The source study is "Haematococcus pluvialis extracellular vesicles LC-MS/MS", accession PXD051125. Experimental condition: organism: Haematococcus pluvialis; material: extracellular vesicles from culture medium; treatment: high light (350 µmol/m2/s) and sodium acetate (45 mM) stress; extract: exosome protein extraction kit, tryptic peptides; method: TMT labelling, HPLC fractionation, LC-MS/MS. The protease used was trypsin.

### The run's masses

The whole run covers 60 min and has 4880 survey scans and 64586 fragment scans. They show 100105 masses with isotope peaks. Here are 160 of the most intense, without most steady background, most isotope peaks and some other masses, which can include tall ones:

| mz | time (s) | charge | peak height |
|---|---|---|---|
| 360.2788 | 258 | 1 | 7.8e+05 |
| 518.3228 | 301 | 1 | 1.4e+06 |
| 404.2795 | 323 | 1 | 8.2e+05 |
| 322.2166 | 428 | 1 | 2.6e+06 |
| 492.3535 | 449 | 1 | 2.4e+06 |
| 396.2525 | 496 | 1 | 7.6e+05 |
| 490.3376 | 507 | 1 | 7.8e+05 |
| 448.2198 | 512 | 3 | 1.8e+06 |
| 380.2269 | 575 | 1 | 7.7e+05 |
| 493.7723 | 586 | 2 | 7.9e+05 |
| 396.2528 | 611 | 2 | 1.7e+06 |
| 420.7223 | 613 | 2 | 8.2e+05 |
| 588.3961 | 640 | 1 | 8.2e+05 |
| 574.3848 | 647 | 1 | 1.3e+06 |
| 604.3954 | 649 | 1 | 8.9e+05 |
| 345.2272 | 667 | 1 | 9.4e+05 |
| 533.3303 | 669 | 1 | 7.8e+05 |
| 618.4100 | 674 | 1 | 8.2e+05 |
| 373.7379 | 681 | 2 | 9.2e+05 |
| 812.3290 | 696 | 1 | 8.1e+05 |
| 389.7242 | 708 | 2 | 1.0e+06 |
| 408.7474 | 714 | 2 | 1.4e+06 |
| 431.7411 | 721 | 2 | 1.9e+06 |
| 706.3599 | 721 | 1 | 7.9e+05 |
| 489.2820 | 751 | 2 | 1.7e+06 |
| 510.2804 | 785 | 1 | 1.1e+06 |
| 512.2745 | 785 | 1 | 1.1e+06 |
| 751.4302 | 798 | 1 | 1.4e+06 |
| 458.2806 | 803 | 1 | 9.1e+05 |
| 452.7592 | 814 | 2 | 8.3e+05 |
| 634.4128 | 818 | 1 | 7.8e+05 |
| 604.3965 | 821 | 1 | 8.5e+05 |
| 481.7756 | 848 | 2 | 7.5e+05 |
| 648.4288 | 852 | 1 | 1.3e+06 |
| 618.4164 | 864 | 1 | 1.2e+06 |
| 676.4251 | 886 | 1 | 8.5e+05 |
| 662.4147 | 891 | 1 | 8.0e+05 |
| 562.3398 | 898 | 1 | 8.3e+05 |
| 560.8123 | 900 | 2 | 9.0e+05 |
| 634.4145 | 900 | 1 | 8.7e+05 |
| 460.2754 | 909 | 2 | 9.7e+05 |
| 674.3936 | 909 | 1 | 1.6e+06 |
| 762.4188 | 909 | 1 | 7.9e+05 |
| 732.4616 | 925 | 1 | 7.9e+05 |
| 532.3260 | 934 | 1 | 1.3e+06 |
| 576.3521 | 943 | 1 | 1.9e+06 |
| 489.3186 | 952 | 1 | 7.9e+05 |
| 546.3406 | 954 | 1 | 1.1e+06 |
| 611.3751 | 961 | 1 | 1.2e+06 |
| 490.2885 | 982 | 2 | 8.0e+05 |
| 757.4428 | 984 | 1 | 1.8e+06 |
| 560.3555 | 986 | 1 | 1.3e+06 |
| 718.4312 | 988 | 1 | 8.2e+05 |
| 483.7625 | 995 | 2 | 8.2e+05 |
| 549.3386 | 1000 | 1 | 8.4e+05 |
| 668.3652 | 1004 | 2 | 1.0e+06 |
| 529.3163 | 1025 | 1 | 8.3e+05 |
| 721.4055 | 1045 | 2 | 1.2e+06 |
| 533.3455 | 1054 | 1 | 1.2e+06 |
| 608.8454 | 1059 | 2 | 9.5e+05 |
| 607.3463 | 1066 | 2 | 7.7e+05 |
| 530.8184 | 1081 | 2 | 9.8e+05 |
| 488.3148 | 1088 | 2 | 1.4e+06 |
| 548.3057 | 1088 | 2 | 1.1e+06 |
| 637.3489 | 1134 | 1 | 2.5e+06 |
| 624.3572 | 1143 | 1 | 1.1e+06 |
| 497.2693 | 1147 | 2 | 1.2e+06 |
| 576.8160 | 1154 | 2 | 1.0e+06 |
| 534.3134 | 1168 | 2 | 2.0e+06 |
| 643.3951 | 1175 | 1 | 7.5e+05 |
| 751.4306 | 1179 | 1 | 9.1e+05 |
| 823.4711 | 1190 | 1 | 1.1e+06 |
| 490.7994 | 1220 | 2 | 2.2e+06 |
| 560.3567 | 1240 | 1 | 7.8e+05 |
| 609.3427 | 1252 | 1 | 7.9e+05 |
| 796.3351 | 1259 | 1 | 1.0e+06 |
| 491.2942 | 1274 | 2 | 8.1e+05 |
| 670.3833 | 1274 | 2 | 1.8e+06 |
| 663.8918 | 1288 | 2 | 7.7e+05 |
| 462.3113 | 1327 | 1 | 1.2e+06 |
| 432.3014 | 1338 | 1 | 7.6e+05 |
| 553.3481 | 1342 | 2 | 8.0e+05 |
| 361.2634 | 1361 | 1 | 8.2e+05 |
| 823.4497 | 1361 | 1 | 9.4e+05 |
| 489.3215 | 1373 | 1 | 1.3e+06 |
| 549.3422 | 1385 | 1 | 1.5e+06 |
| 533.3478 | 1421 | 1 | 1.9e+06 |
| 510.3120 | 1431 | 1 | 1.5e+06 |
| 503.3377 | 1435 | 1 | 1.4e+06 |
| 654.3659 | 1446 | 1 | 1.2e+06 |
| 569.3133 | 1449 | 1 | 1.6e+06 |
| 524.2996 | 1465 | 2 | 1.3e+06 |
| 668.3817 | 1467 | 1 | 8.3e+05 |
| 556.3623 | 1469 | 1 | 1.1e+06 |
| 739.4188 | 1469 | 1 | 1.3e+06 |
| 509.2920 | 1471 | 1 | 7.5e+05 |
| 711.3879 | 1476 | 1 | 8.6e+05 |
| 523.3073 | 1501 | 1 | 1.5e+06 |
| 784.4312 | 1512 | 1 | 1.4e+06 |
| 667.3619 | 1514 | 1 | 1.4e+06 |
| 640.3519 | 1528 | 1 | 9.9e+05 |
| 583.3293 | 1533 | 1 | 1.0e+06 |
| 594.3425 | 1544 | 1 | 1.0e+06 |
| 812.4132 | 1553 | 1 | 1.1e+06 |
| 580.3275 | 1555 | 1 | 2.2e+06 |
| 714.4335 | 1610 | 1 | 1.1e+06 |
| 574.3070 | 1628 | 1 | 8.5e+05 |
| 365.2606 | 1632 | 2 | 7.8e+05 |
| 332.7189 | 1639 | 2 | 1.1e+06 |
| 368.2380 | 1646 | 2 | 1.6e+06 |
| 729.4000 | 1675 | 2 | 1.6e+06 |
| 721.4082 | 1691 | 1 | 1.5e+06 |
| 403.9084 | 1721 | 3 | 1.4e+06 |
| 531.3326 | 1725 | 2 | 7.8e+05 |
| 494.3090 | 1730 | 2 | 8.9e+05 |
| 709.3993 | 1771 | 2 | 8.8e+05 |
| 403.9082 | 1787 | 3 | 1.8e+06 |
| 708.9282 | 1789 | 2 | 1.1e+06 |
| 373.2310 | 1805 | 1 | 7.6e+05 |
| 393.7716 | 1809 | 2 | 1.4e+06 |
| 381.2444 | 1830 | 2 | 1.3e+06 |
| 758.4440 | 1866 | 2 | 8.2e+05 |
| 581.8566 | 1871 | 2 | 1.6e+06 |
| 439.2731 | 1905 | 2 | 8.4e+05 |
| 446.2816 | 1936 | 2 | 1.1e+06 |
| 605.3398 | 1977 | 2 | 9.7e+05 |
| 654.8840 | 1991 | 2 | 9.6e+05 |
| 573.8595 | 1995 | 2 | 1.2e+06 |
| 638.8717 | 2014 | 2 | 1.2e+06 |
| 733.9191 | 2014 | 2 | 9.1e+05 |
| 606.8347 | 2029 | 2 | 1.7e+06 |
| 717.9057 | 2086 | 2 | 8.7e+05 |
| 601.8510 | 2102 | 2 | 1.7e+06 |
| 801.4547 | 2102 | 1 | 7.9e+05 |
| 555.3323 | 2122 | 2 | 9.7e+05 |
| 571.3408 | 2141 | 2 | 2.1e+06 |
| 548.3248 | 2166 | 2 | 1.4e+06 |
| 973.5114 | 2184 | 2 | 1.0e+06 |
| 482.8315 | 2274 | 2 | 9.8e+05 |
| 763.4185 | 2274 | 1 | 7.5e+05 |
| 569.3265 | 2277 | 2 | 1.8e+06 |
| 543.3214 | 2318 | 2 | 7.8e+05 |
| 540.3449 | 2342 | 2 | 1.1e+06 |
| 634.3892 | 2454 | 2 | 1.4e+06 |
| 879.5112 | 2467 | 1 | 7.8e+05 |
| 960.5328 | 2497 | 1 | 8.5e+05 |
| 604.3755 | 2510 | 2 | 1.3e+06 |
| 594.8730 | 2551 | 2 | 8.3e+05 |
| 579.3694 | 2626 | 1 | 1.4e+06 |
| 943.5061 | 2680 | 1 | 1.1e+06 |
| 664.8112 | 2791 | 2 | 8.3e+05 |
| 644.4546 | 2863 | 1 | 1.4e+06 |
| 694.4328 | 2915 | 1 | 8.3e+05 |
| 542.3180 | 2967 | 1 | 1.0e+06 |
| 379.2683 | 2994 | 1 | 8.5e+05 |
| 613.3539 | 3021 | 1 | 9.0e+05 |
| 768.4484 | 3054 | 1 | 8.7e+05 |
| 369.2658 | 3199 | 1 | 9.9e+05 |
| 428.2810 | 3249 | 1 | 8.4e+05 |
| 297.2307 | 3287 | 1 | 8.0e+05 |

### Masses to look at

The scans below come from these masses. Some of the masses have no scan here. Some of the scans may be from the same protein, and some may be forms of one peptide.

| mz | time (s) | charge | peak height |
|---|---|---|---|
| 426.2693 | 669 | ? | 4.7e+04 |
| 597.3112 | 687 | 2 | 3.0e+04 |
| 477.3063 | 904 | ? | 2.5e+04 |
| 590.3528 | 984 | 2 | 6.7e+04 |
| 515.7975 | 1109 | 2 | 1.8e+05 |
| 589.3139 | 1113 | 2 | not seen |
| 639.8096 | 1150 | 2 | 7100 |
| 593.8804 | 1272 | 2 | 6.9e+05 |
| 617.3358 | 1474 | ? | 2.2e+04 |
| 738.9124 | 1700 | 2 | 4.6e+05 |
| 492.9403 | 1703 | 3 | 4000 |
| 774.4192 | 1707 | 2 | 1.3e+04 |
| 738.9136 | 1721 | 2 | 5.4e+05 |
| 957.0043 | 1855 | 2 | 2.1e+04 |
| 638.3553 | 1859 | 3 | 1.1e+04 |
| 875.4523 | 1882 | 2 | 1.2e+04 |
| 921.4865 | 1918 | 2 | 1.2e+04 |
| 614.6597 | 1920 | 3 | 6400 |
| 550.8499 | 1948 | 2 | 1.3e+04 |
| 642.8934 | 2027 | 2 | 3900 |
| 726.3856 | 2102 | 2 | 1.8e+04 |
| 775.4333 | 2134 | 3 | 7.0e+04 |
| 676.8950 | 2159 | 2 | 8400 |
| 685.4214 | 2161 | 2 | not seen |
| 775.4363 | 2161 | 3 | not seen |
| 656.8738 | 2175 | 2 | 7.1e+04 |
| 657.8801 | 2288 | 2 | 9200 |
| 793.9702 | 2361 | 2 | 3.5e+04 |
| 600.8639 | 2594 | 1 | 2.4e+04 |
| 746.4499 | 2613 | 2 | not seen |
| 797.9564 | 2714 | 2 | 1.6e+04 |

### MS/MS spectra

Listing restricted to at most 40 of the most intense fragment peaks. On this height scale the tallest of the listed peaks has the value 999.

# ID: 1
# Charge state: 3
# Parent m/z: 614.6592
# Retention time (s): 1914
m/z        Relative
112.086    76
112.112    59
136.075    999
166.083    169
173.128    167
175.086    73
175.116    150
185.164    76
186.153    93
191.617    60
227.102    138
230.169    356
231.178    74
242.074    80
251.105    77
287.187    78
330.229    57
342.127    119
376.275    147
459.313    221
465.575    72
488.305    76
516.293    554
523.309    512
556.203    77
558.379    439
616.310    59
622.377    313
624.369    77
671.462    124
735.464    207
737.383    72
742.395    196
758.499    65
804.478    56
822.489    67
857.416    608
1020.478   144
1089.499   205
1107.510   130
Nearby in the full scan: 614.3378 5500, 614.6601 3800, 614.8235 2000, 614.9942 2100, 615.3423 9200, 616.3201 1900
Candidate peptides:
  [TMT6plex]-QSAPEDYSIVM[Oxidation]K[TMT6plex] (high, 99%)
Source protein: NADH dehydrogenase [ubiquinone] iron-sulfur protein 4, mitochondrial (HaLaN_27824, A0A6A0A9A4, Haematococcus lacustris)
Explained peaks: 136.075 (Y immonium), 857.416 (b6), 516.293 (b3), 523.309 (y2), 558.379 (y3-CH4SO), 230.169 (tag ion), 622.377 (y3), 459.313 (y2-CH4SO), 735.464 (y4), 1089.499 (b8-H2O), 742.395 (b5), 376.275 (y1), 1020.478 (b7), 227.102 (int. PE), 1107.510 (b8), 671.462 (y4-CH4SO), 342.127 (int. PED), 488.305 (a3), 822.489 (y5), 758.499 (y5-CH4SO), 330.229 (a1), 804.478 (y5-H2O)

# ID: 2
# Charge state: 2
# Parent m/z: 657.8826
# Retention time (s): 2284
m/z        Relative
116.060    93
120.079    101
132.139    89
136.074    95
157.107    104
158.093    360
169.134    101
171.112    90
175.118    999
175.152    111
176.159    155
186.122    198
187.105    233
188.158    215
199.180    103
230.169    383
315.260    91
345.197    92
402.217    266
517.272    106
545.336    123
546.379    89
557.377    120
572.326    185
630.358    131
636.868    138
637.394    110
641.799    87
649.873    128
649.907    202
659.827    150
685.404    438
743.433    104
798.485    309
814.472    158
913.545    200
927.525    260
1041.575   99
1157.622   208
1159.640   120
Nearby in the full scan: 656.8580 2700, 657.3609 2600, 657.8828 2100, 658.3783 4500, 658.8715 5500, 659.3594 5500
Candidate peptides:
  [TMT6plex]-GDVALLENVR (high, 99%)
Source protein: Phosphoglycerate kinase (HaLaN_10850, A0A699YYV6, Haematococcus lacustris)
Explained peaks: 175.118 (y1), 685.404 (b5), 230.169 (tag ion), 158.093 (y1-NH3), 798.485 (b6), 402.217 (b2), 927.525 (b7), 913.545 (y8), 572.326 (b4), 814.472 (y7), 630.358 (y5), 517.272 (y4), 743.433 (y6), 157.107 (y1-H2O), 1041.575 (b8), 171.112 (int. VA)

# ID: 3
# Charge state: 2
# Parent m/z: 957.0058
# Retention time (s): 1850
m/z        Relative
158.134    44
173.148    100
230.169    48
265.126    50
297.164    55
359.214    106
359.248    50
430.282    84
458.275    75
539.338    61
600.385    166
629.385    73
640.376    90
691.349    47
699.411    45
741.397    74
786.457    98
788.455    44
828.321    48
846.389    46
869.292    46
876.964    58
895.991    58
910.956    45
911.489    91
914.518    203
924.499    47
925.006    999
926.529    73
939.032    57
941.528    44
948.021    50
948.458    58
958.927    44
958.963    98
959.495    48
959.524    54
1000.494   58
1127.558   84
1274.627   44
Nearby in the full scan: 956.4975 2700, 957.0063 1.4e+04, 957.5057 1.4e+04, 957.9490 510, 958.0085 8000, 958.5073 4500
Candidate peptides:
  [TMT6plex]-EVGIASGAPM[Oxidation]DTYK[TMT6plex] (high, 99%)
Source protein: NADH dehydrogenase [ubiquinone] iron-sulfur protein 4, mitochondrial (HaLaN_27824, A0A6A0A9A4, Haematococcus lacustris)
Explained peaks: 925.006 (p-CH4SO^2), 914.518 (b8), 359.214 (b1), 786.457 (b6), 640.376 (y3), 1127.558 (y8), 430.282 (a2), 458.275 (b2), 539.338 (y2), 948.021 (p-H2O^2), 359.248 (y1-NH3), 230.169 (tag ion), 691.349 (y11-NH3^2), 699.411 (b5)

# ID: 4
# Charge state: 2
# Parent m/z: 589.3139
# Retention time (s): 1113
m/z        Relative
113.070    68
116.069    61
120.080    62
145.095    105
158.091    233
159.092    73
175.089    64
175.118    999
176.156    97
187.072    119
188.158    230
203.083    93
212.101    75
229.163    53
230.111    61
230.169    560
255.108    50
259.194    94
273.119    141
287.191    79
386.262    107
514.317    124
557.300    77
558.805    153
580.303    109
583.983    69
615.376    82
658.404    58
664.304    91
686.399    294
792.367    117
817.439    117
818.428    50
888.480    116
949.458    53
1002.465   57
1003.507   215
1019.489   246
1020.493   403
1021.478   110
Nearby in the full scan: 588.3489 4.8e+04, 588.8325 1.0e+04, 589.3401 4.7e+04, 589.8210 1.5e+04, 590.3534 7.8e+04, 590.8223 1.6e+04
Candidate peptides:
  [TMT6plex]-GVQTAMADR (high, 99%)
Source protein: Subunit of retromer complex (HaLaN_00397, A0A699YFX9, Haematococcus lacustris)
Explained peaks: 175.118 (y1), 230.169 (tag ion), 686.399 (b5), 158.091 (y1-NH3), 1003.507 (b8), 273.119 (y2-NH3), 514.317 (b3), 187.072 (int. AD), 792.367 (y7), 817.439 (b6), 888.480 (b7), 580.303 (p-H2O^2), 386.262 (b2), 259.194 (a1), 203.083 (int. AM), 664.304 (y6), 615.376 (b4), 287.191 (b1), 212.101 (int. QT-H2O), 175.089 (int. AM-CO), 230.111 (int. QT), 658.404 (a5)

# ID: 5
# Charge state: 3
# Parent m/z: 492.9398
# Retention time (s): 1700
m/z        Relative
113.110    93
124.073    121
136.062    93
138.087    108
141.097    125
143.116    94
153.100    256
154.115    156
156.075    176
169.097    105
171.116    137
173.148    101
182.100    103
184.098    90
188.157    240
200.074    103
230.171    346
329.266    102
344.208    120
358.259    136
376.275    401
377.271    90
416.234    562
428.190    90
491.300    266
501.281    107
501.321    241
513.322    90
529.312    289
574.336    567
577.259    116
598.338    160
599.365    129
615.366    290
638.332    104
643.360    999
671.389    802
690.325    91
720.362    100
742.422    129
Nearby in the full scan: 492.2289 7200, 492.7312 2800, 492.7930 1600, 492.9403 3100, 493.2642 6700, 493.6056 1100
Candidate peptides:
  [TMT6plex]-ADLNVPM[Oxidation]DK[TMT6plex] (high, 99%)
Source protein: Phosphoglycerate kinase (HaLaN_10850, A0A699YYV6, Haematococcus lacustris)
Explained peaks: 643.360 (b4), 671.389 (y4-CH4SO), 574.336 (y3-CH4SO), 416.234 (b2), 376.275 (y1), 230.171 (tag ion), 615.366 (a4), 529.312 (b3), 491.300 (y2), 501.321 (a3), 742.422 (b5), 638.332 (y3)

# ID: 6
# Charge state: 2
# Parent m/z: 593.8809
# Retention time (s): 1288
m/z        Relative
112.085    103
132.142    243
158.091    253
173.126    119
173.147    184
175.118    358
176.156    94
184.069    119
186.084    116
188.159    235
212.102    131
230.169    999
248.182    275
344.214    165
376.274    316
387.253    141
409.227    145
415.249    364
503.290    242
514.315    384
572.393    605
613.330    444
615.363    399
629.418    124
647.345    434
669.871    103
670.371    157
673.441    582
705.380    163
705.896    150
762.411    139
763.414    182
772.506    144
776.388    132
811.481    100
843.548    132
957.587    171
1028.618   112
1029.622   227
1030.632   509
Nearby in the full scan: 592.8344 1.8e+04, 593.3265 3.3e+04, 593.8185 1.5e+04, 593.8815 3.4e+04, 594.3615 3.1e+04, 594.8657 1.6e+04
Candidate peptides:
  [TMT6plex]-NAVTPVK[TMT6plex] (high, 99%)
Source protein: Peptidase C1A papain C-terminal domain-containing protein (HaLaN_24871, A0A699ZVI8, Haematococcus lacustris)
Explained peaks: 230.169 (tag ion), 572.393 (y3), 673.441 (y4), 615.363 (b4), 514.315 (b3), 415.249 (b2), 376.274 (y1), 344.214 (b1), 772.506 (y5), 387.253 (a2), 843.548 (y6), 811.481 (b6)

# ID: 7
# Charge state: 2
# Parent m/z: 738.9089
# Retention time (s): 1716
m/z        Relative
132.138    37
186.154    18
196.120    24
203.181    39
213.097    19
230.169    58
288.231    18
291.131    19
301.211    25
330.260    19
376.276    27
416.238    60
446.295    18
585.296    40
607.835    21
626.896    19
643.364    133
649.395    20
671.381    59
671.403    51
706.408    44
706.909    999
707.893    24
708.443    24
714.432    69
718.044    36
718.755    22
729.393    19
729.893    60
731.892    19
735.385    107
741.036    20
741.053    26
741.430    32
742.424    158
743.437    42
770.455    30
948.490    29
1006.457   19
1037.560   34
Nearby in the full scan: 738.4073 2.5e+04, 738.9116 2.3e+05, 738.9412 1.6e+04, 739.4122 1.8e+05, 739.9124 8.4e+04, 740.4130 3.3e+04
The same neutral mass as scan 5, in a different charge state and at about the same time. The peaks in common include that scan's b2, b4, b5 and y1.
Candidate peptides:
  [TMT6plex]-ADLNVPM[Oxidation]DK[TMT6plex] (high, 99%)
Source protein: Phosphoglycerate kinase (HaLaN_10850, A0A699YYV6, Haematococcus lacustris)
Explained peaks: 706.909 (p-CH4SO^2), 742.424 (b5), 643.364 (b4), 735.385 (y4), 714.432 (a5), 729.893 (p-H2O^2), 416.238 (b2), 230.169 (tag ion), 948.490 (y6), 376.276 (y1), 301.211 (b1)

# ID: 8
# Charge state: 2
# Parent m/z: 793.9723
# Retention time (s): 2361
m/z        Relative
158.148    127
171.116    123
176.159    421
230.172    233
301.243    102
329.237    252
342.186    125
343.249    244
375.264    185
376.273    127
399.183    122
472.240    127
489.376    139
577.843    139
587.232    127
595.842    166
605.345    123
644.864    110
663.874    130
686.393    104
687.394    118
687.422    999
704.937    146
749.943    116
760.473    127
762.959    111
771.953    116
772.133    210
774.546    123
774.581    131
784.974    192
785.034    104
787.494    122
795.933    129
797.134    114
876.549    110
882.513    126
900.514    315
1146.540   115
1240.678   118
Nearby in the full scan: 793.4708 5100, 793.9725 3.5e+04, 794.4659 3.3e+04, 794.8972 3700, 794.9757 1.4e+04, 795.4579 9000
Candidate peptides:
  [TMT6plex]-VEEVTLPVDK[TMT6plex] (fairly high, 90%)
Source protein: Protein arginine N-methyltransferase 1 (HaLaN_19022, A0A699ZPU2, Haematococcus lacustris)
Explained peaks: 687.422 (y4), 900.514 (b6), 329.237 (b1), 784.974 (p-H2O^2), 376.273 (y1), 882.513 (b6-H2O), 1240.678 (y9-H2O), 686.393 (b4), 301.243 (a1)

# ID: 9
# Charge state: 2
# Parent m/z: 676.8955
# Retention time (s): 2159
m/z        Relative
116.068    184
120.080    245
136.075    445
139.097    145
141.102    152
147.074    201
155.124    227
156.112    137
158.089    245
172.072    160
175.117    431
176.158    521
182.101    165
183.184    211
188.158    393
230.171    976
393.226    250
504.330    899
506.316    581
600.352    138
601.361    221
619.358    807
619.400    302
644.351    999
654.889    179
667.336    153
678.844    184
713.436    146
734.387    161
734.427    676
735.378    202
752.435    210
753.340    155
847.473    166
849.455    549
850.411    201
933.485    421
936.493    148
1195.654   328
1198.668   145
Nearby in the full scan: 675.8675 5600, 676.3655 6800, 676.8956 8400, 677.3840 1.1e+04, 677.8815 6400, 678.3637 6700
Candidate peptides:
  [TMT6plex]-YLLDN[Deamidated]GAK[TMT6plex] (high, 99%)
Source protein: Phosphoglycerate kinase (HaLaN_10850, A0A699YYV6, Haematococcus lacustris)
Explained peaks: 230.171 (tag ion), 504.330 (y3), 619.358 (y4), 734.427 (b4), 506.316 (b2), 849.455 (b5), 136.075 (Y immonium), 619.400 (b3), 393.226 (b1), 847.473 (y6), 734.387 (y5)

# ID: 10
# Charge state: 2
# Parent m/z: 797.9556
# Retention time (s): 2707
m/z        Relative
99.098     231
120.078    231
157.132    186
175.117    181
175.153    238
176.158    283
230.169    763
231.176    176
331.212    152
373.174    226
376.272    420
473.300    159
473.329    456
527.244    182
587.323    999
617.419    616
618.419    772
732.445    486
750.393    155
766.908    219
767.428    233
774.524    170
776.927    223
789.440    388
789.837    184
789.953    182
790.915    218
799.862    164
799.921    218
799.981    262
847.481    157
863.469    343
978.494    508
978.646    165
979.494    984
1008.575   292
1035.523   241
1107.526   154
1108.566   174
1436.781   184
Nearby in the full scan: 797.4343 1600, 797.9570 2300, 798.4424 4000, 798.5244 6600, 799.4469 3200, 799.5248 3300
Candidate peptides:
  [TMT6plex]-ELDYLDGAIK[TMT6plex] (high, 99%)
Source protein: Phosphoglycerate kinase (HaLaN_10850, A0A699YYV6, Haematococcus lacustris)
Explained peaks: 587.323 (b3), 230.169 (tag ion), 617.419 (y4), 978.494 (b6), 732.445 (y5), 376.272 (y1), 789.440 (p-NH3^2), 863.469 (b5), 1008.575 (y7), 1035.523 (b7), 750.393 (b4), 331.212 (a1)

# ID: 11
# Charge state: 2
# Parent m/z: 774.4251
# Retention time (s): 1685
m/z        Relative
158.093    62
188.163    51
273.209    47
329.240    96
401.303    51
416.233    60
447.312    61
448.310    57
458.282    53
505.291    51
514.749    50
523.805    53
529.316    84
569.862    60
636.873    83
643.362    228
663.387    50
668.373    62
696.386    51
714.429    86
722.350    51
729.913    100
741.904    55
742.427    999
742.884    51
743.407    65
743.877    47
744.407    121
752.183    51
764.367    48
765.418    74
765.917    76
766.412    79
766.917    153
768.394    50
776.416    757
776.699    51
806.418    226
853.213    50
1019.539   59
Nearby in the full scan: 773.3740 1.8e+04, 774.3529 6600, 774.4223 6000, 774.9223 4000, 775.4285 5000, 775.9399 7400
Against scan 7, this peptide measures about 71.03 Da heavier. The peaks in common include that scan's b2, b4 and b5. Moved by the same mass: that scan's y1 to 447.312 (y2 here), y4 to 806.418 (y5 here), y6 to 1019.539 (y7 here).
Candidate peptides:
  [TMT6plex]-ADLNVPM[Oxidation]DK[TMT6plex]A (high, 98%)
Source protein: Phosphoglycerate kinase (HaLaN_10850, A0A699YYV6, Haematococcus lacustris)
Explained peaks: 742.427 (b5), 643.362 (b4), 806.418 (y5), 729.913 (b9^2), 714.429 (a5), 529.316 (b3), 766.412 (p-NH3^2 13C), 765.917 (p-NH3^2), 765.418 (p-H2O^2), 447.312 (y2), 416.233 (b2), 1019.539 (y7), 273.209 (a1)

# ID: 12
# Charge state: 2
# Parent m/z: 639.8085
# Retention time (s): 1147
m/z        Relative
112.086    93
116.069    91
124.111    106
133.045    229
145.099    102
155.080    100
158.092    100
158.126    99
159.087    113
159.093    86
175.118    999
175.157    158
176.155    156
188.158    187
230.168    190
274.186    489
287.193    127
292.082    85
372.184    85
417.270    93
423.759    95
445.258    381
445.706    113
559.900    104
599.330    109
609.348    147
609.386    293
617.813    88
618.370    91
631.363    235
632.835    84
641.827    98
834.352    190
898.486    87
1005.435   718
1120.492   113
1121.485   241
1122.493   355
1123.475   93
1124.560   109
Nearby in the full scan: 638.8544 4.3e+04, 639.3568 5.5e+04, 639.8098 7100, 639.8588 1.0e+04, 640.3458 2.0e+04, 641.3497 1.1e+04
Candidate peptides:
  [TMT6plex]-GASPGC[Carbamidomethyl]MDVR (high, 99%)
Source protein: Uncharacterized protein (HaLaN_12678, A0A699ZAX8, Haematococcus lacustris)
Explained peaks: 175.118 (y1), 1005.435 (b8), 274.186 (y2), 445.258 (b3), 230.168 (tag ion), 834.352 (y7), 287.193 (b1), 599.330 (b5), 155.080 (int. PG), 158.092 (y1-NH3), 417.270 (a3), 112.086 (R-NH3 immonium), 372.184 (y3-NH3)

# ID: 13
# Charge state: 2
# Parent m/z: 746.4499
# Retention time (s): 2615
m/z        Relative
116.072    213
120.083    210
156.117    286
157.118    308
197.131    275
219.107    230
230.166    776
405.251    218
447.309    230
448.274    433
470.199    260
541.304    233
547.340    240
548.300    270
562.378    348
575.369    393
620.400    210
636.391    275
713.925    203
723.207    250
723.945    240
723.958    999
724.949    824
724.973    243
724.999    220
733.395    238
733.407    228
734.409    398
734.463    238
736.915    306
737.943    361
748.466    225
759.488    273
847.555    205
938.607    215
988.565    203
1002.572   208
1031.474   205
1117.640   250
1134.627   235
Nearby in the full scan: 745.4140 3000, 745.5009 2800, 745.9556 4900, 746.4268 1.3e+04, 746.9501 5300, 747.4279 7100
Candidate peptides:
  [TMT6plex]-LFQDALAGAK[TMT6plex] (high, 98%)
Source protein: Phosphoglycerate kinase (HaLaN_10850, A0A699YYV6, Haematococcus lacustris)
Explained peaks: 575.369 (y4), 737.943 (p-NH3^2), 759.488 (y6), 447.309 (y2), 733.407 (b4), 120.083 (F immonium), 1002.572 (y8), 988.565 (b7)

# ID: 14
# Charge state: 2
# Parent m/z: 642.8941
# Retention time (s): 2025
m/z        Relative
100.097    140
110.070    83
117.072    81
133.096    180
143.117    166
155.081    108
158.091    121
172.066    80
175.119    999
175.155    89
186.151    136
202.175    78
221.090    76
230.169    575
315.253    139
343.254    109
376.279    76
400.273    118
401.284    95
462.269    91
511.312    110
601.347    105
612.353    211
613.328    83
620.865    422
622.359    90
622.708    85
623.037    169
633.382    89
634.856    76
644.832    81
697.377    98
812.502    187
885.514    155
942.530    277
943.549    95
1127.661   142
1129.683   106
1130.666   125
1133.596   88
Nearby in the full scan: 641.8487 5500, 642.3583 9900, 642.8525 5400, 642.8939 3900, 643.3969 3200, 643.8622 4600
Candidate peptides:
  [TMT6plex]-LGPLTTQAVR (fairly high, 90%)
Source protein: RNA 3'-terminal phosphate cyclase-like protein (HaLaN_04858, A0A699YHW1, Haematococcus lacustris)
Explained peaks: 175.119 (y1), 230.169 (tag ion), 942.530 (y9), 812.502 (b6), 885.514 (y8), 158.091 (y1-NH3), 400.273 (b2), 343.254 (b1)

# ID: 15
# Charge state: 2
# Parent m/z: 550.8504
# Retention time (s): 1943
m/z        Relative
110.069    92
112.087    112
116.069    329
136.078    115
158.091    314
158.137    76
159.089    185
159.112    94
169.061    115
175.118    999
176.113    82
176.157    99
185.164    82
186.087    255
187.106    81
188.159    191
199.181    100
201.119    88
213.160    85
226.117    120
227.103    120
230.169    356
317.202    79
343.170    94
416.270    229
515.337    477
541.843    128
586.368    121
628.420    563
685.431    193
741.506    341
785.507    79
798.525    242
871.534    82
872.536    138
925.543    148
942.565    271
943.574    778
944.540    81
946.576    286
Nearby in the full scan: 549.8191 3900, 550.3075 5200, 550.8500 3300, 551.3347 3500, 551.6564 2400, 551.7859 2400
Candidate peptides:
  [TMT6plex]-SVVLLGQR (high, 99%)
Source protein: Protein arginine N-methyltransferase 1 (HaLaN_19022, A0A699ZPU2, Haematococcus lacustris)
Explained peaks: 175.118 (y1), 628.420 (b4), 515.337 (b3), 230.169 (tag ion), 741.506 (b5), 158.091 (y1-NH3), 186.087 (int. GQ), 798.525 (b6), 416.270 (b2), 685.431 (y6), 541.843 (p-H2O^2), 586.368 (y5), 112.087 (R-NH3 immonium), 343.170 (y3-NH3), 213.160 (int. VL), 185.164 (int. VL-CO), 317.202 (b1)

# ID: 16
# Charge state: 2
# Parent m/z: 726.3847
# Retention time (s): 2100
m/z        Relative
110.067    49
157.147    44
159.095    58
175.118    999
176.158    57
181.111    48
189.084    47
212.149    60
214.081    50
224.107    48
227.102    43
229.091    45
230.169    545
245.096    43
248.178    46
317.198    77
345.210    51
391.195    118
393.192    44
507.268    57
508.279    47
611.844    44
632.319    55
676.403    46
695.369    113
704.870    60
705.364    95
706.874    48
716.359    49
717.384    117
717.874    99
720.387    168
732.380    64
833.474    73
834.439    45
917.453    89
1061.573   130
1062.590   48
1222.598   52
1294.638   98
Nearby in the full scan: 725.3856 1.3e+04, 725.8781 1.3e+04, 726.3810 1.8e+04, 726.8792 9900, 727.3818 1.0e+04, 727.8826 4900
Candidate peptides:
  [TMT6plex]-YNNVLLDTDR (high, 99%)
Source protein: Phosphoinositide phosphatase SAC9 (HaLaN_11530, A0A699Z1E0, Haematococcus lacustris)
Explained peaks: 175.118 (y1), 230.169 (tag ion), 720.387 (b4), 1061.573 (b7), 391.195 (y3), 717.384 (p-H2O^2), 717.874 (p-NH3^2), 833.474 (b5), 732.380 (y6), 507.268 (b2), 229.091 (int. NN)

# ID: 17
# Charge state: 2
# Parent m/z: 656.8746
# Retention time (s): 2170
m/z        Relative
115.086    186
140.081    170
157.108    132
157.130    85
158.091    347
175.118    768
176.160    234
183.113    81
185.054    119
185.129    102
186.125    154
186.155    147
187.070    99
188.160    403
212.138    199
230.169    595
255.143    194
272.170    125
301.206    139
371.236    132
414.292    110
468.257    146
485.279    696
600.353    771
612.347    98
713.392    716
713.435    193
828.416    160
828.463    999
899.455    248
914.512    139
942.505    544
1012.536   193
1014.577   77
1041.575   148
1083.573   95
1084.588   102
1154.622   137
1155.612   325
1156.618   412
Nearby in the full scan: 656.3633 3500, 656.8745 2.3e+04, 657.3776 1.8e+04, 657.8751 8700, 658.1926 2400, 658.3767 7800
Candidate peptides:
  [TMT6plex]-ALADLDNVPR (high, 99%)
Source protein: GBP-domain-containing protein (HaLaN_02842, A0A699YM24, Haematococcus lacustris)
Explained peaks: 828.463 (b6), 600.353 (b4), 175.118 (y1), 713.392 (y6), 485.279 (y4), 230.169 (tag ion), 942.505 (b7), 158.091 (y1-NH3), 899.455 (y8), 255.143 (y2-NH3), 1012.536 (y9), 713.435 (b5), 828.416 (y7), 1041.575 (b8), 468.257 (y4-NH3), 301.206 (b1), 914.512 (a7), 157.108 (y1-H2O), 371.236 (y3), 272.170 (y2), 414.292 (b2), 185.129 (int. LA), 187.070 (int. AD)

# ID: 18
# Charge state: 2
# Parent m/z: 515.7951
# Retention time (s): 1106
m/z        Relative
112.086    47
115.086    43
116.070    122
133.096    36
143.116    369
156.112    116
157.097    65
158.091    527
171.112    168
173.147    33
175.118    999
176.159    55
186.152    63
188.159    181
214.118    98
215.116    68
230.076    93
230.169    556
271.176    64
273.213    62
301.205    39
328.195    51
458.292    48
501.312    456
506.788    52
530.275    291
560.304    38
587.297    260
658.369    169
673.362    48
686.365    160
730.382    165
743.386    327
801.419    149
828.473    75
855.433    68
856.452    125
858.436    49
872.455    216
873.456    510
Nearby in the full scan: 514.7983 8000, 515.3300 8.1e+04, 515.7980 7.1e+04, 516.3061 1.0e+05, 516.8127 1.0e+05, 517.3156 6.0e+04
Candidate peptides:
  [TMT6plex]-AGGDGVGLR (high, 99%)
Source protein: Citrate synthase (HaLaN_15872, A0A699Z8L5, Haematococcus lacustris)
Explained peaks: 175.118 (y1), 230.169 (tag ion), 158.091 (y1-NH3), 501.312 (y5), 143.116 (int. GL-CO), 743.386 (b7), 530.275 (b4), 587.297 (b5), 658.369 (a6), 171.112 (int. GL), 730.382 (y8), 686.365 (b6), 214.118 (int. GVG), 230.076 (int. GGD), 157.097 (int. GV), 271.176 (y2-NH3), 273.213 (a1), 506.788 (p-H2O^2), 328.195 (y3-NH3), 673.362 (y7), 112.086 (R-NH3 immonium), 301.205 (b1)

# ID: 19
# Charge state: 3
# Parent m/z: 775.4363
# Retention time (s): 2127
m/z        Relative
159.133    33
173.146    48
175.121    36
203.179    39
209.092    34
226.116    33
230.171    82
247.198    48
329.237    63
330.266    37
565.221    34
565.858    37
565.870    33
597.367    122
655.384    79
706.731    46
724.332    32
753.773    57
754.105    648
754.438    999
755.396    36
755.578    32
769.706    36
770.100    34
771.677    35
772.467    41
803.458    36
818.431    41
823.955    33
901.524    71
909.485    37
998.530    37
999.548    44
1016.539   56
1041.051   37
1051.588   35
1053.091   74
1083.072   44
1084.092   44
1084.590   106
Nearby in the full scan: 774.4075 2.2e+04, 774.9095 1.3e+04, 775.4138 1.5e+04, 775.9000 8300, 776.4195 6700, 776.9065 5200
Candidate peptides:
  [TMT6plex]-VGSSLVEDDK[TMT6plex]M[Oxidation]ELAK[TMT6plex] (fairly high, 90%)
Source protein: Phosphoglycerate kinase (HaLaN_10850, A0A699YYV6, Haematococcus lacustris)
Explained peaks: 754.438 (p-CH4SO^3 13C), 754.105 (p-CH4SO^3), 597.367 (y6^2), 230.171 (tag ion), 329.237 (b1), 1016.539 (b8), 818.431 (b11^2), 772.467 (b6), 998.530 (y14^2)

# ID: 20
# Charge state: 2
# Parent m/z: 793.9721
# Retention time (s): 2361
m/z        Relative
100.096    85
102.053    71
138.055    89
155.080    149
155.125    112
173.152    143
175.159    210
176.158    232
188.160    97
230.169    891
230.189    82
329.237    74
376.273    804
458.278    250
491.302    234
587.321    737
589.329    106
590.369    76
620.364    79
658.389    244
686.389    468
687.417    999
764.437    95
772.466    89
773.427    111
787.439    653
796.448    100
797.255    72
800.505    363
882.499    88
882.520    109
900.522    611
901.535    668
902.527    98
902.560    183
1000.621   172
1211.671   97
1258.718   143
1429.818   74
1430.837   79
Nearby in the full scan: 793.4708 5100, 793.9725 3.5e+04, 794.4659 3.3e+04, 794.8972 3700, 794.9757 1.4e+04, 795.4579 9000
The same precursor as scan 8 and at about the same time. Recurring here: scan 8's b1, b4, b6, y1 and y4.
Candidate peptides:
  [TMT6plex]-VEEVTLPVDK[TMT6plex] (high, 99%)
Source protein: Protein arginine N-methyltransferase 1 (HaLaN_19022, A0A699ZPU2, Haematococcus lacustris)
Explained peaks: 687.417 (y4), 230.169 (tag ion), 376.273 (y1), 587.321 (b3), 787.439 (b5), 900.522 (b6), 686.389 (b4), 800.505 (y5), 458.278 (b2), 491.302 (y2), 1000.621 (y7), 1258.718 (y9), 882.520 (b6-H2O), 1211.671 (b9), 590.369 (y3), 329.237 (b1)

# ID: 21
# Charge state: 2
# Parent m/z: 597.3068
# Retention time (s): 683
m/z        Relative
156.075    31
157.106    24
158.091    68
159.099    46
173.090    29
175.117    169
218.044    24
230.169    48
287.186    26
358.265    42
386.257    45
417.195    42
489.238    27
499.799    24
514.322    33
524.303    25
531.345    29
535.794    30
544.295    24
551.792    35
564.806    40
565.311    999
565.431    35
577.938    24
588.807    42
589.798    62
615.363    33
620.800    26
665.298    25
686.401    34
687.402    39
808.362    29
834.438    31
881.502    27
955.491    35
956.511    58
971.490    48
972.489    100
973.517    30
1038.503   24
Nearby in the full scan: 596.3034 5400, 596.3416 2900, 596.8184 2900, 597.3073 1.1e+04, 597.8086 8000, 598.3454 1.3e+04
Relative to scan 4, the neutral mass is about 15.99 Da heavier. Shared peaks include that scan's b1, b2, b3, b4, b5 and y1. Moved by the same mass: that scan's y7 to 808.362.
Candidate peptides:
  [TMT6plex]-GVQTAM[Oxidation]ADR (high, 99%)
Source protein: Subunit of retromer complex (HaLaN_00397, A0A699YFX9, Haematococcus lacustris)
Explained peaks: 565.311 (p-CH4SO^2), 175.117 (y1), 158.091 (y1-NH3), 230.169 (tag ion), 386.257 (b2), 358.265 (a2), 588.807 (p-NH3^2), 686.401 (b5), 615.363 (b4), 514.322 (b3), 808.362 (y7), 287.186 (b1), 157.106 (y1-H2O)

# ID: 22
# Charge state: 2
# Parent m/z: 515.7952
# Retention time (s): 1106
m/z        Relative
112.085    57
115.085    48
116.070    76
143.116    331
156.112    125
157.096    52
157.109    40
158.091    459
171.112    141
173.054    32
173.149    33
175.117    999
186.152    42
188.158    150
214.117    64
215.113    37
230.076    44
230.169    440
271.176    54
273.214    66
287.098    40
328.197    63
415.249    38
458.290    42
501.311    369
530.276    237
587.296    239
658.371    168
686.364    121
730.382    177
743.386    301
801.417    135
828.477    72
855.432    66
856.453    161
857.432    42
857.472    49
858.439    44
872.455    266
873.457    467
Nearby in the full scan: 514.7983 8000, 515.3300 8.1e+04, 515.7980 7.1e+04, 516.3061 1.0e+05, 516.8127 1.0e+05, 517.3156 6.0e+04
The same precursor as scan 18 and at about the same time. The peaks in common include scan 18's b4, b5, b6, b7, y1, y5 and y8.
Candidate peptides:
  [TMT6plex]-AGGDGVGLR (high, 99%)
Source protein: Citrate synthase (HaLaN_15872, A0A699Z8L5, Haematococcus lacustris)
Explained peaks: 175.117 (y1), 158.091 (y1-NH3), 230.169 (tag ion), 501.311 (y5), 143.116 (int. GL-CO), 743.386 (b7), 587.296 (b5), 530.276 (b4), 730.382 (y8), 658.371 (a6), 171.112 (int. GL), 686.364 (b6), 273.214 (a1), 214.117 (int. GVG), 328.197 (y3-NH3), 112.085 (R-NH3 immonium), 271.176 (y2-NH3), 157.096 (int. GV), 230.076 (int. GGD), 157.109 (y1-H2O), 287.098 (int. GGDG), 415.249 (b3), 173.054 (int. GD)

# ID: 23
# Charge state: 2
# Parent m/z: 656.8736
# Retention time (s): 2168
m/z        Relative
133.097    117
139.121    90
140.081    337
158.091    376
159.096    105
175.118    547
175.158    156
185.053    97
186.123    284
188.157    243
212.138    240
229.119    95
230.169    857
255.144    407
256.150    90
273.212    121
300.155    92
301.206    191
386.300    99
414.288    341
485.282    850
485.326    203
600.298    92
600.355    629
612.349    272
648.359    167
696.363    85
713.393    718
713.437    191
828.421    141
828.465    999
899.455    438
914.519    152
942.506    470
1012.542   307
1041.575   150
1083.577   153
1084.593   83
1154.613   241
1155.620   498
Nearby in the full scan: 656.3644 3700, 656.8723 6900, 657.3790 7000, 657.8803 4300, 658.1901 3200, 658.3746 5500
The same precursor as scan 17 and at about the same time. The peaks in common include that scan's b7, b8, y1, y4, y6, y7, y8 and y9.
Candidate peptides:
  [TMT6plex]-ALADLDNVPR (high, 99%)
Source protein: GBP-domain-containing protein (HaLaN_02842, A0A699YM24, Haematococcus lacustris)
Explained peaks: 828.465 (b6), 230.169 (tag ion), 485.282 (y4), 713.393 (y6), 600.355 (b4), 175.118 (y1), 942.506 (b7), 899.455 (y8), 255.144 (y2-NH3), 158.091 (y1-NH3), 414.288 (b2), 1012.542 (y9), 485.326 (b3), 713.437 (b5), 301.206 (b1), 648.359 (p-NH3^2), 1041.575 (b8), 828.421 (y7), 273.212 (a1), 159.096 (y1-NH3 13C), 386.300 (a2), 229.119 (int. DL), 300.155 (int. LAD), 696.363 (y6-NH3)

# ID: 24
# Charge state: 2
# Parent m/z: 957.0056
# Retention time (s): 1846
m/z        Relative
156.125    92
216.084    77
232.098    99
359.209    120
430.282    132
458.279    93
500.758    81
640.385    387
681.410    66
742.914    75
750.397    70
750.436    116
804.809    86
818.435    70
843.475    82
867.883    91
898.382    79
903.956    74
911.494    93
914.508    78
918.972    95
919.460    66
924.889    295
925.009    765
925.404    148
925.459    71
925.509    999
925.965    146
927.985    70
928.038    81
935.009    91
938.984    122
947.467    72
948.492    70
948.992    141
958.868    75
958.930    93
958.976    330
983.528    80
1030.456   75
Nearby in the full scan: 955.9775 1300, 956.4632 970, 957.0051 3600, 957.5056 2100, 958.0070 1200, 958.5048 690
Same precursor as scan 3 and at about the same time. Shared peaks include that scan's b1, b2, b8 and y3.
Candidate peptides:
  [TMT6plex]-EVGIASGAPM[Oxidation]DTYK[TMT6plex] (fairly high, 90%)
Source protein: NADH dehydrogenase [ubiquinone] iron-sulfur protein 4, mitochondrial (HaLaN_27824, A0A6A0A9A4, Haematococcus lacustris)
Explained peaks: 925.509 (p-CH4SO^2 13C), 925.009 (p-CH4SO^2), 640.385 (y3), 948.992 (p-NH3^2 13C), 430.282 (a2), 359.209 (b1), 458.279 (b2), 843.475 (b7), 914.508 (b8), 948.492 (p-NH3^2), 681.410 (b5-H2O)

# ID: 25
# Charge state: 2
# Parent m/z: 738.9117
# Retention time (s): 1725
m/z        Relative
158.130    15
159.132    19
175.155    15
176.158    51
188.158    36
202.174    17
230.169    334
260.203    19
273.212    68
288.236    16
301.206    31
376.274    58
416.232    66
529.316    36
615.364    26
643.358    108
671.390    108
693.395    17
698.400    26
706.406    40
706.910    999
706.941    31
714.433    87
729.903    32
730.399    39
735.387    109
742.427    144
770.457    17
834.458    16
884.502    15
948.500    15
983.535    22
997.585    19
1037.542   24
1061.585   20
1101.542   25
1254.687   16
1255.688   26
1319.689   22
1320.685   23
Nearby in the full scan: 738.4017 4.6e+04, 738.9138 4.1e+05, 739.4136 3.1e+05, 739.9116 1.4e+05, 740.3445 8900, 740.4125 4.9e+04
Same precursor as scan 7 and at about the same time. The peaks in common include that scan's b1, b2, b4, b5, y1, y4 and y6.
Candidate peptides:
  [TMT6plex]-ADLNVPM[Oxidation]DK[TMT6plex] (high, 99%)
Source protein: Phosphoglycerate kinase (HaLaN_10850, A0A699YYV6, Haematococcus lacustris)
Explained peaks: 706.910 (p-CH4SO^2), 230.169 (tag ion), 742.427 (b5), 735.387 (y4), 671.390 (y4-CH4SO), 643.358 (b4), 714.433 (a5), 273.212 (a1), 416.232 (b2), 376.274 (y1), 730.399 (p-NH3^2), 529.316 (b3), 729.903 (p-H2O^2), 301.206 (b1), 615.364 (a4), 1101.542 (b8), 1037.542 (b8-CH4SO), 1061.585 (y7), 997.585 (y7-CH4SO), 770.457 (y5-CH4SO), 834.458 (y5), 948.500 (y6), 884.502 (y6-CH4SO)

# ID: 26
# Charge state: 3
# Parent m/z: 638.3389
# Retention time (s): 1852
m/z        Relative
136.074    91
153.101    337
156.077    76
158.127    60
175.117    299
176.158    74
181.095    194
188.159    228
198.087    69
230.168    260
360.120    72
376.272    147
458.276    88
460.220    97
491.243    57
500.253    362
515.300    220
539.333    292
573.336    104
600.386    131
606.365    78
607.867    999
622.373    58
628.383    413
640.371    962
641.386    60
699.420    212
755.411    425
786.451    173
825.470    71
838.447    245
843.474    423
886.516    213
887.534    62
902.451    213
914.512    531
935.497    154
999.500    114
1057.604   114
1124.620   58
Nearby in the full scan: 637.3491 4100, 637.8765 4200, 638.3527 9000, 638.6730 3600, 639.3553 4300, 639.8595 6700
The same neutral mass as scan 24, at another charge and at about the same time. The peaks in common include scan 24's b2, b7 and b8.
Candidate peptides:
  [TMT6plex]-EVGIASGAPM[Oxidation]DTYK[TMT6plex] (high, 99%)
Source protein: NADH dehydrogenase [ubiquinone] iron-sulfur protein 4, mitochondrial (HaLaN_27824, A0A6A0A9A4, Haematococcus lacustris)
Explained peaks: 914.512 (b8), 755.411 (y4), 843.474 (b7), 628.383 (b4), 500.253 (y6^2), 539.333 (y2), 230.168 (tag ion), 838.447 (y5-CH4SO), 515.300 (b3), 886.516 (a8), 902.451 (y5), 699.420 (b5), 786.451 (b6), 935.497 (y6-CH4SO), 376.272 (y1), 600.386 (a4), 999.500 (y6), 136.074 (Y immonium), 458.276 (b2), 360.120 (int. PM[Oxidation]D), 825.470 (b7-H2O), 622.373 (y3-H2O), 491.243 (y6-H2O^2)

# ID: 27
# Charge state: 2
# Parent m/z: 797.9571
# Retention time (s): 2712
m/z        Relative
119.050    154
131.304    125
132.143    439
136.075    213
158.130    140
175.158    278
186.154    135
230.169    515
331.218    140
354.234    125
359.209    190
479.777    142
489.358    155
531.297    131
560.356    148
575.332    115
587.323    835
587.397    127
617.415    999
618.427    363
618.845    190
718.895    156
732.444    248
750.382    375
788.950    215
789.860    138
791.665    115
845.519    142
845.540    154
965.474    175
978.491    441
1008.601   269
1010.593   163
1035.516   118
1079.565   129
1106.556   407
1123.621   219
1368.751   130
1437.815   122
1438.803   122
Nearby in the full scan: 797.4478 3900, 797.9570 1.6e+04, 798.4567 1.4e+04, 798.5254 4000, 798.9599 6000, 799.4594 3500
The same precursor as scan 10 and at about the same time. Shared peaks include that scan's b3, b4, b6, b7, y4 and y5.
Candidate peptides:
  [TMT6plex]-ELDYLDGAIK[TMT6plex] (high, 99%)
Source protein: Phosphoglycerate kinase (HaLaN_10850, A0A699YYV6, Haematococcus lacustris)
Explained peaks: 617.415 (y4), 587.323 (b3), 230.169 (tag ion), 978.491 (b6), 1106.556 (b8), 750.382 (b4), 1008.601 (y7), 732.444 (y5), 1123.621 (y8), 788.950 (p-H2O^2), 136.075 (Y immonium), 359.209 (b1), 618.845 (y9^2), 489.358 (y2), 845.540 (y6), 331.218 (a1), 1035.516 (b7)

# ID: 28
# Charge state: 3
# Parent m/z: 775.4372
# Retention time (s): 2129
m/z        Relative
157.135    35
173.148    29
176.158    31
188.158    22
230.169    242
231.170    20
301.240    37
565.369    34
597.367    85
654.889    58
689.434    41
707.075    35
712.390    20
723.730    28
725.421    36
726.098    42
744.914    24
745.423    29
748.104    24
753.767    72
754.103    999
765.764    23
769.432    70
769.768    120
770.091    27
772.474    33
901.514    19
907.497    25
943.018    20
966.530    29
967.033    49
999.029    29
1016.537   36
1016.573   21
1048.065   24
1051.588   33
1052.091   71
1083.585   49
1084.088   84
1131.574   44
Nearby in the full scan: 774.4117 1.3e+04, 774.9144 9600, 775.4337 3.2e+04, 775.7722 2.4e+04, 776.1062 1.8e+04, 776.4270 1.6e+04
Same precursor as scan 19 and at about the same time. Shared peaks include that scan's b6, b8 and y6^2.
Candidate peptides:
  [TMT6plex]-VGSSLVEDDK[TMT6plex]M[Oxidation]ELAK[TMT6plex] (fairly high, 90%)
Source protein: Phosphoglycerate kinase (HaLaN_10850, A0A699YYV6, Haematococcus lacustris)
Explained peaks: 754.103 (p-CH4SO^3), 230.169 (tag ion), 769.768 (p-NH3^3), 597.367 (y6^2), 769.432 (p-H2O^3), 654.889 (y7^2), 1131.574 (b9), 689.434 (y4), 301.240 (a1), 1016.537 (b8), 565.369 (y6-CH4SO^2), 772.474 (b6), 744.914 (b10^2), 712.390 (y8^2), 901.514 (b7)

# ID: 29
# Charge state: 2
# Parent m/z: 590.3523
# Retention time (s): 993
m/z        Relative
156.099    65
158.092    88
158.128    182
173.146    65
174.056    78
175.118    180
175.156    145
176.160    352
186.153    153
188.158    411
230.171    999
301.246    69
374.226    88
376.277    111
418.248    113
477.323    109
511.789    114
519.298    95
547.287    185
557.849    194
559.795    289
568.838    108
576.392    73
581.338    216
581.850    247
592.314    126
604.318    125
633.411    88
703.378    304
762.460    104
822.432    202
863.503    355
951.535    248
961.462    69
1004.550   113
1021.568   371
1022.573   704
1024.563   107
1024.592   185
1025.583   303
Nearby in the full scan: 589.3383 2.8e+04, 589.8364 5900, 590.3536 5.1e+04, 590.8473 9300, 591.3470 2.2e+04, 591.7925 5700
Candidate peptides:
  [TMT6plex]-STEGVTK[TMT6plex] (high, 99%)
Source protein: Phosphoglycerate kinase (HaLaN_10850, A0A699YYV6, Haematococcus lacustris)
Explained peaks: 230.171 (tag ion), 863.503 (y6), 703.378 (b5), 581.850 (p-NH3^2), 581.338 (p-H2O^2), 547.287 (b3), 604.318 (b4), 418.248 (b2), 376.277 (y1), 477.323 (y2), 762.460 (y5), 519.298 (a3), 633.411 (y4), 576.392 (y3)

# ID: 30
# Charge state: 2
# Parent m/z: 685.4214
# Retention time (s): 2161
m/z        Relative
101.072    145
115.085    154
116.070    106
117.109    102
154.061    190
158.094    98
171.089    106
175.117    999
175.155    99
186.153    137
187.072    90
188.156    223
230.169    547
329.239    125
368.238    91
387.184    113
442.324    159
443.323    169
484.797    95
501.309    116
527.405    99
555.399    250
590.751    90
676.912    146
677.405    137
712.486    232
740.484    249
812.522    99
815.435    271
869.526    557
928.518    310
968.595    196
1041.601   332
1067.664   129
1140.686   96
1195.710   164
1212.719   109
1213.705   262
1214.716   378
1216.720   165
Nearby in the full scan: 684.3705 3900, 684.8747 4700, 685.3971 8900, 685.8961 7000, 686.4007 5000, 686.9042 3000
Candidate peptides:
  [TMT6plex]-VLLGLQVDGAR (fairly high, 95%)
Source protein: RNA 3'-terminal phosphate cyclase-like protein (HaLaN_04858, A0A699YHW1, Haematococcus lacustris)
Explained peaks: 175.117 (y1), 230.169 (tag ion), 1041.601 (y10), 928.518 (y9), 815.435 (y8), 555.399 (b3), 1195.710 (b10), 442.324 (b2), 676.912 (p-NH3^2), 101.072 (Q immonium), 1067.664 (b8), 329.239 (b1), 527.405 (a3), 158.094 (y1-NH3)

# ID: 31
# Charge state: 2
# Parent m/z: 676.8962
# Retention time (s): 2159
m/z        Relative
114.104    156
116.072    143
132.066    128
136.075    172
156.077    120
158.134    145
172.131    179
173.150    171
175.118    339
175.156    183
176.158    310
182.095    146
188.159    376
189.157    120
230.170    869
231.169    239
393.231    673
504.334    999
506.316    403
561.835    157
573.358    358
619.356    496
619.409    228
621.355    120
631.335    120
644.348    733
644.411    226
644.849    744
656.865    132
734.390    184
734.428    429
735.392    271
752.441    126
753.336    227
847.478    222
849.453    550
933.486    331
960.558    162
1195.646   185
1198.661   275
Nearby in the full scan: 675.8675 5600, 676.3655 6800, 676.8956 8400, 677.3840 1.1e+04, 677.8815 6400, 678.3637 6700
Same precursor as scan 9 and at about the same time. Shared peaks include scan 9's b2, b3, b4, b5, y3, y4, y5 and y6.
Candidate peptides:
  [TMT6plex]-YLLDN[Deamidated]GAK[TMT6plex] (high, 99%)
Source protein: Phosphoglycerate kinase (HaLaN_10850, A0A699YYV6, Haematococcus lacustris)
Explained peaks: 504.334 (y3), 230.170 (tag ion), 393.231 (b1), 849.453 (b5), 619.356 (y4), 734.428 (b4), 506.316 (b2), 619.409 (b3), 847.478 (y6), 734.390 (y5), 136.075 (Y immonium), 960.558 (y7)

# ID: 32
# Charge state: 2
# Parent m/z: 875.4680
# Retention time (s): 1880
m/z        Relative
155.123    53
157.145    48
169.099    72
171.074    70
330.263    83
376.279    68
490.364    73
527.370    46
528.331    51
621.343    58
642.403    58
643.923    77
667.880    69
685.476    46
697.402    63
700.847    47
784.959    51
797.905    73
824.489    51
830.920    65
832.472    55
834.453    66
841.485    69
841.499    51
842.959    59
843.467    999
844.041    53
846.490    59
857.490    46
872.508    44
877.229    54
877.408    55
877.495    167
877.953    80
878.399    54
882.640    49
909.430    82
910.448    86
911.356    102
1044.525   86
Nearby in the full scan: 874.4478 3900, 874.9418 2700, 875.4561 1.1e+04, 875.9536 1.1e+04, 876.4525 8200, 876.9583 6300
Candidate peptides:
  [TMT6plex]-LLADQAPEC[Carbamidomethyl]M[Oxidation]K[TMT6plex] (fairly high, 90%)
Source protein: Flap endonuclease 1 (HaLaN_04374, A0A699YQT3, Haematococcus lacustris)
Explained peaks: 843.467 (p-CH4SO^2), 909.430 (y5), 376.279 (y1), 642.403 (b4), 841.499 (b6), 527.370 (b3)

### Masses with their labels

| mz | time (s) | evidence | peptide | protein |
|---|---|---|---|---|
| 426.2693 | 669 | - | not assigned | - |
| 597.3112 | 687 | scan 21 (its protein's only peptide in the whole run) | [TMT6plex]-GVQTAM[Oxidation]ADR | Subunit of retromer complex (A0A699YFX9) (rests on one peptide) |
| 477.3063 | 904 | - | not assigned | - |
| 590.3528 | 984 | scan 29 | [TMT6plex]-STEGVTK[TMT6plex] | Phosphoglycerate kinase (A0A699YYV6) |
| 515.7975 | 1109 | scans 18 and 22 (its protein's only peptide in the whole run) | [TMT6plex]-AGGDGVGLR | Citrate synthase (A0A699Z8L5) (rests on one peptide) |
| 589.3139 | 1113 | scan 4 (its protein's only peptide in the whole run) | [TMT6plex]-GVQTAMADR | Subunit of retromer complex (A0A699YFX9) (rests on one peptide) |
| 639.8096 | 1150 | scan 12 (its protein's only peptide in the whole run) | [TMT6plex]-GASPGC[Carbamidomethyl]MDVR | Uncharacterized protein (A0A699ZAX8) (rests on one peptide) |
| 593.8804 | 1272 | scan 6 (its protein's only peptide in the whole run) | [TMT6plex]-NAVTPVK[TMT6plex] | Peptidase C1A papain C-terminal domain-containing protein (A0A699ZVI8) (rests on one peptide) |
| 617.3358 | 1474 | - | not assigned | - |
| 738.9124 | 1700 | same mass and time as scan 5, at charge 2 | [TMT6plex]-ADLNVPM[Oxidation]DK[TMT6plex] | Phosphoglycerate kinase (A0A699YYV6) |
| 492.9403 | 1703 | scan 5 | [TMT6plex]-ADLNVPM[Oxidation]DK[TMT6plex] | Phosphoglycerate kinase (A0A699YYV6) |
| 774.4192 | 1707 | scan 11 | [TMT6plex]-ADLNVPM[Oxidation]DK[TMT6plex]A | Phosphoglycerate kinase (A0A699YYV6) |
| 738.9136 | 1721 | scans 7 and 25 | [TMT6plex]-ADLNVPM[Oxidation]DK[TMT6plex] | Phosphoglycerate kinase (A0A699YYV6) |
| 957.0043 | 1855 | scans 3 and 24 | [TMT6plex]-EVGIASGAPM[Oxidation]DTYK[TMT6plex] | NADH dehydrogenase [ubiquinone] iron-sulfur protein 4, mitochondrial (A0A6A0A9A4) |
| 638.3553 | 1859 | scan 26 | [TMT6plex]-EVGIASGAPM[Oxidation]DTYK[TMT6plex] | NADH dehydrogenase [ubiquinone] iron-sulfur protein 4, mitochondrial (A0A6A0A9A4) |
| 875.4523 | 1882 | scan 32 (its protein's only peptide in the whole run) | [TMT6plex]-LLADQAPEC[Carbamidomethyl]M[Oxidation]K[TMT6plex] | Flap endonuclease 1 (A0A699YQT3) (rests on one peptide) |
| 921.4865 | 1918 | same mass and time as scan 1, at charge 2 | [TMT6plex]-QSAPEDYSIVM[Oxidation]K[TMT6plex] | NADH dehydrogenase [ubiquinone] iron-sulfur protein 4, mitochondrial (A0A6A0A9A4) |
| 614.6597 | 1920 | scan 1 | [TMT6plex]-QSAPEDYSIVM[Oxidation]K[TMT6plex] | NADH dehydrogenase [ubiquinone] iron-sulfur protein 4, mitochondrial (A0A6A0A9A4) |
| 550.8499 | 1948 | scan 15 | [TMT6plex]-SVVLLGQR | Protein arginine N-methyltransferase 1 (A0A699ZPU2) |
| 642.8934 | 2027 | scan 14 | [TMT6plex]-LGPLTTQAVR | RNA 3'-terminal phosphate cyclase-like protein (A0A699YHW1) |
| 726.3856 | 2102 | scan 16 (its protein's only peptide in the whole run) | [TMT6plex]-YNNVLLDTDR | Phosphoinositide phosphatase SAC9 (A0A699Z1E0) (rests on one peptide) |
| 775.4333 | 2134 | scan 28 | [TMT6plex]-VGSSLVEDDK[TMT6plex]M[Oxidation]ELAK[TMT6plex] | Phosphoglycerate kinase (A0A699YYV6) |
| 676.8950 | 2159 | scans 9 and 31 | [TMT6plex]-YLLDN[Deamidated]GAK[TMT6plex] | Phosphoglycerate kinase (A0A699YYV6) |
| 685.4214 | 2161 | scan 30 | [TMT6plex]-VLLGLQVDGAR | RNA 3'-terminal phosphate cyclase-like protein (A0A699YHW1) |
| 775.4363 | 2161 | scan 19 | [TMT6plex]-VGSSLVEDDK[TMT6plex]M[Oxidation]ELAK[TMT6plex] | Phosphoglycerate kinase (A0A699YYV6) |
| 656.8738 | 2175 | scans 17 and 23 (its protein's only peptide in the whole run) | [TMT6plex]-ALADLDNVPR | GBP-domain-containing protein (A0A699YM24) (rests on one peptide) |
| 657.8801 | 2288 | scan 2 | [TMT6plex]-GDVALLENVR | Phosphoglycerate kinase (A0A699YYV6) |
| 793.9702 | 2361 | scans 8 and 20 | [TMT6plex]-VEEVTLPVDK[TMT6plex] | Protein arginine N-methyltransferase 1 (A0A699ZPU2) |
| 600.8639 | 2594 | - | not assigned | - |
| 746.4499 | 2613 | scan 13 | [TMT6plex]-LFQDALAGAK[TMT6plex] | Phosphoglycerate kinase (A0A699YYV6) |
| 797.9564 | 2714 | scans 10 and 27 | [TMT6plex]-ELDYLDGAIK[TMT6plex] | Phosphoglycerate kinase (A0A699YYV6) |

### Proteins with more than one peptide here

- Scans 1, 3, 24 and 26: 2 peptides of NADH dehydrogenase [ubiquinone] iron-sulfur protein 4, mitochondrial (HaLaN_27824, A0A6A0A9A4, Haematococcus lacustris). These scans cover residues 39-50 and 67-80 of its 153 residues.
- Scans 2, 5, 7, 9, 10, 11, 13, 19, 25, 27, 28, 29 and 31: 8 peptides of Phosphoglycerate kinase (HaLaN_10850, A0A699YYV6, Haematococcus lacustris). These scans cover residues 81-90, 108-115, 175-184, 221-227, 241-250, 300-314 and 369-378 of its 465 residues.
- Scans 8, 15 and 20: 2 peptides of Protein arginine N-methyltransferase 1 (HaLaN_19022, A0A699ZPU2, Haematococcus lacustris). These scans cover residues 122-131 and 261-268 of its 402 residues.
- Scans 14 and 30: 2 peptides of RNA 3'-terminal phosphate cyclase-like protein (HaLaN_04858, A0A699YHW1, Haematococcus lacustris). These scans cover residues 96-106 and 224-233 of its 274 residues.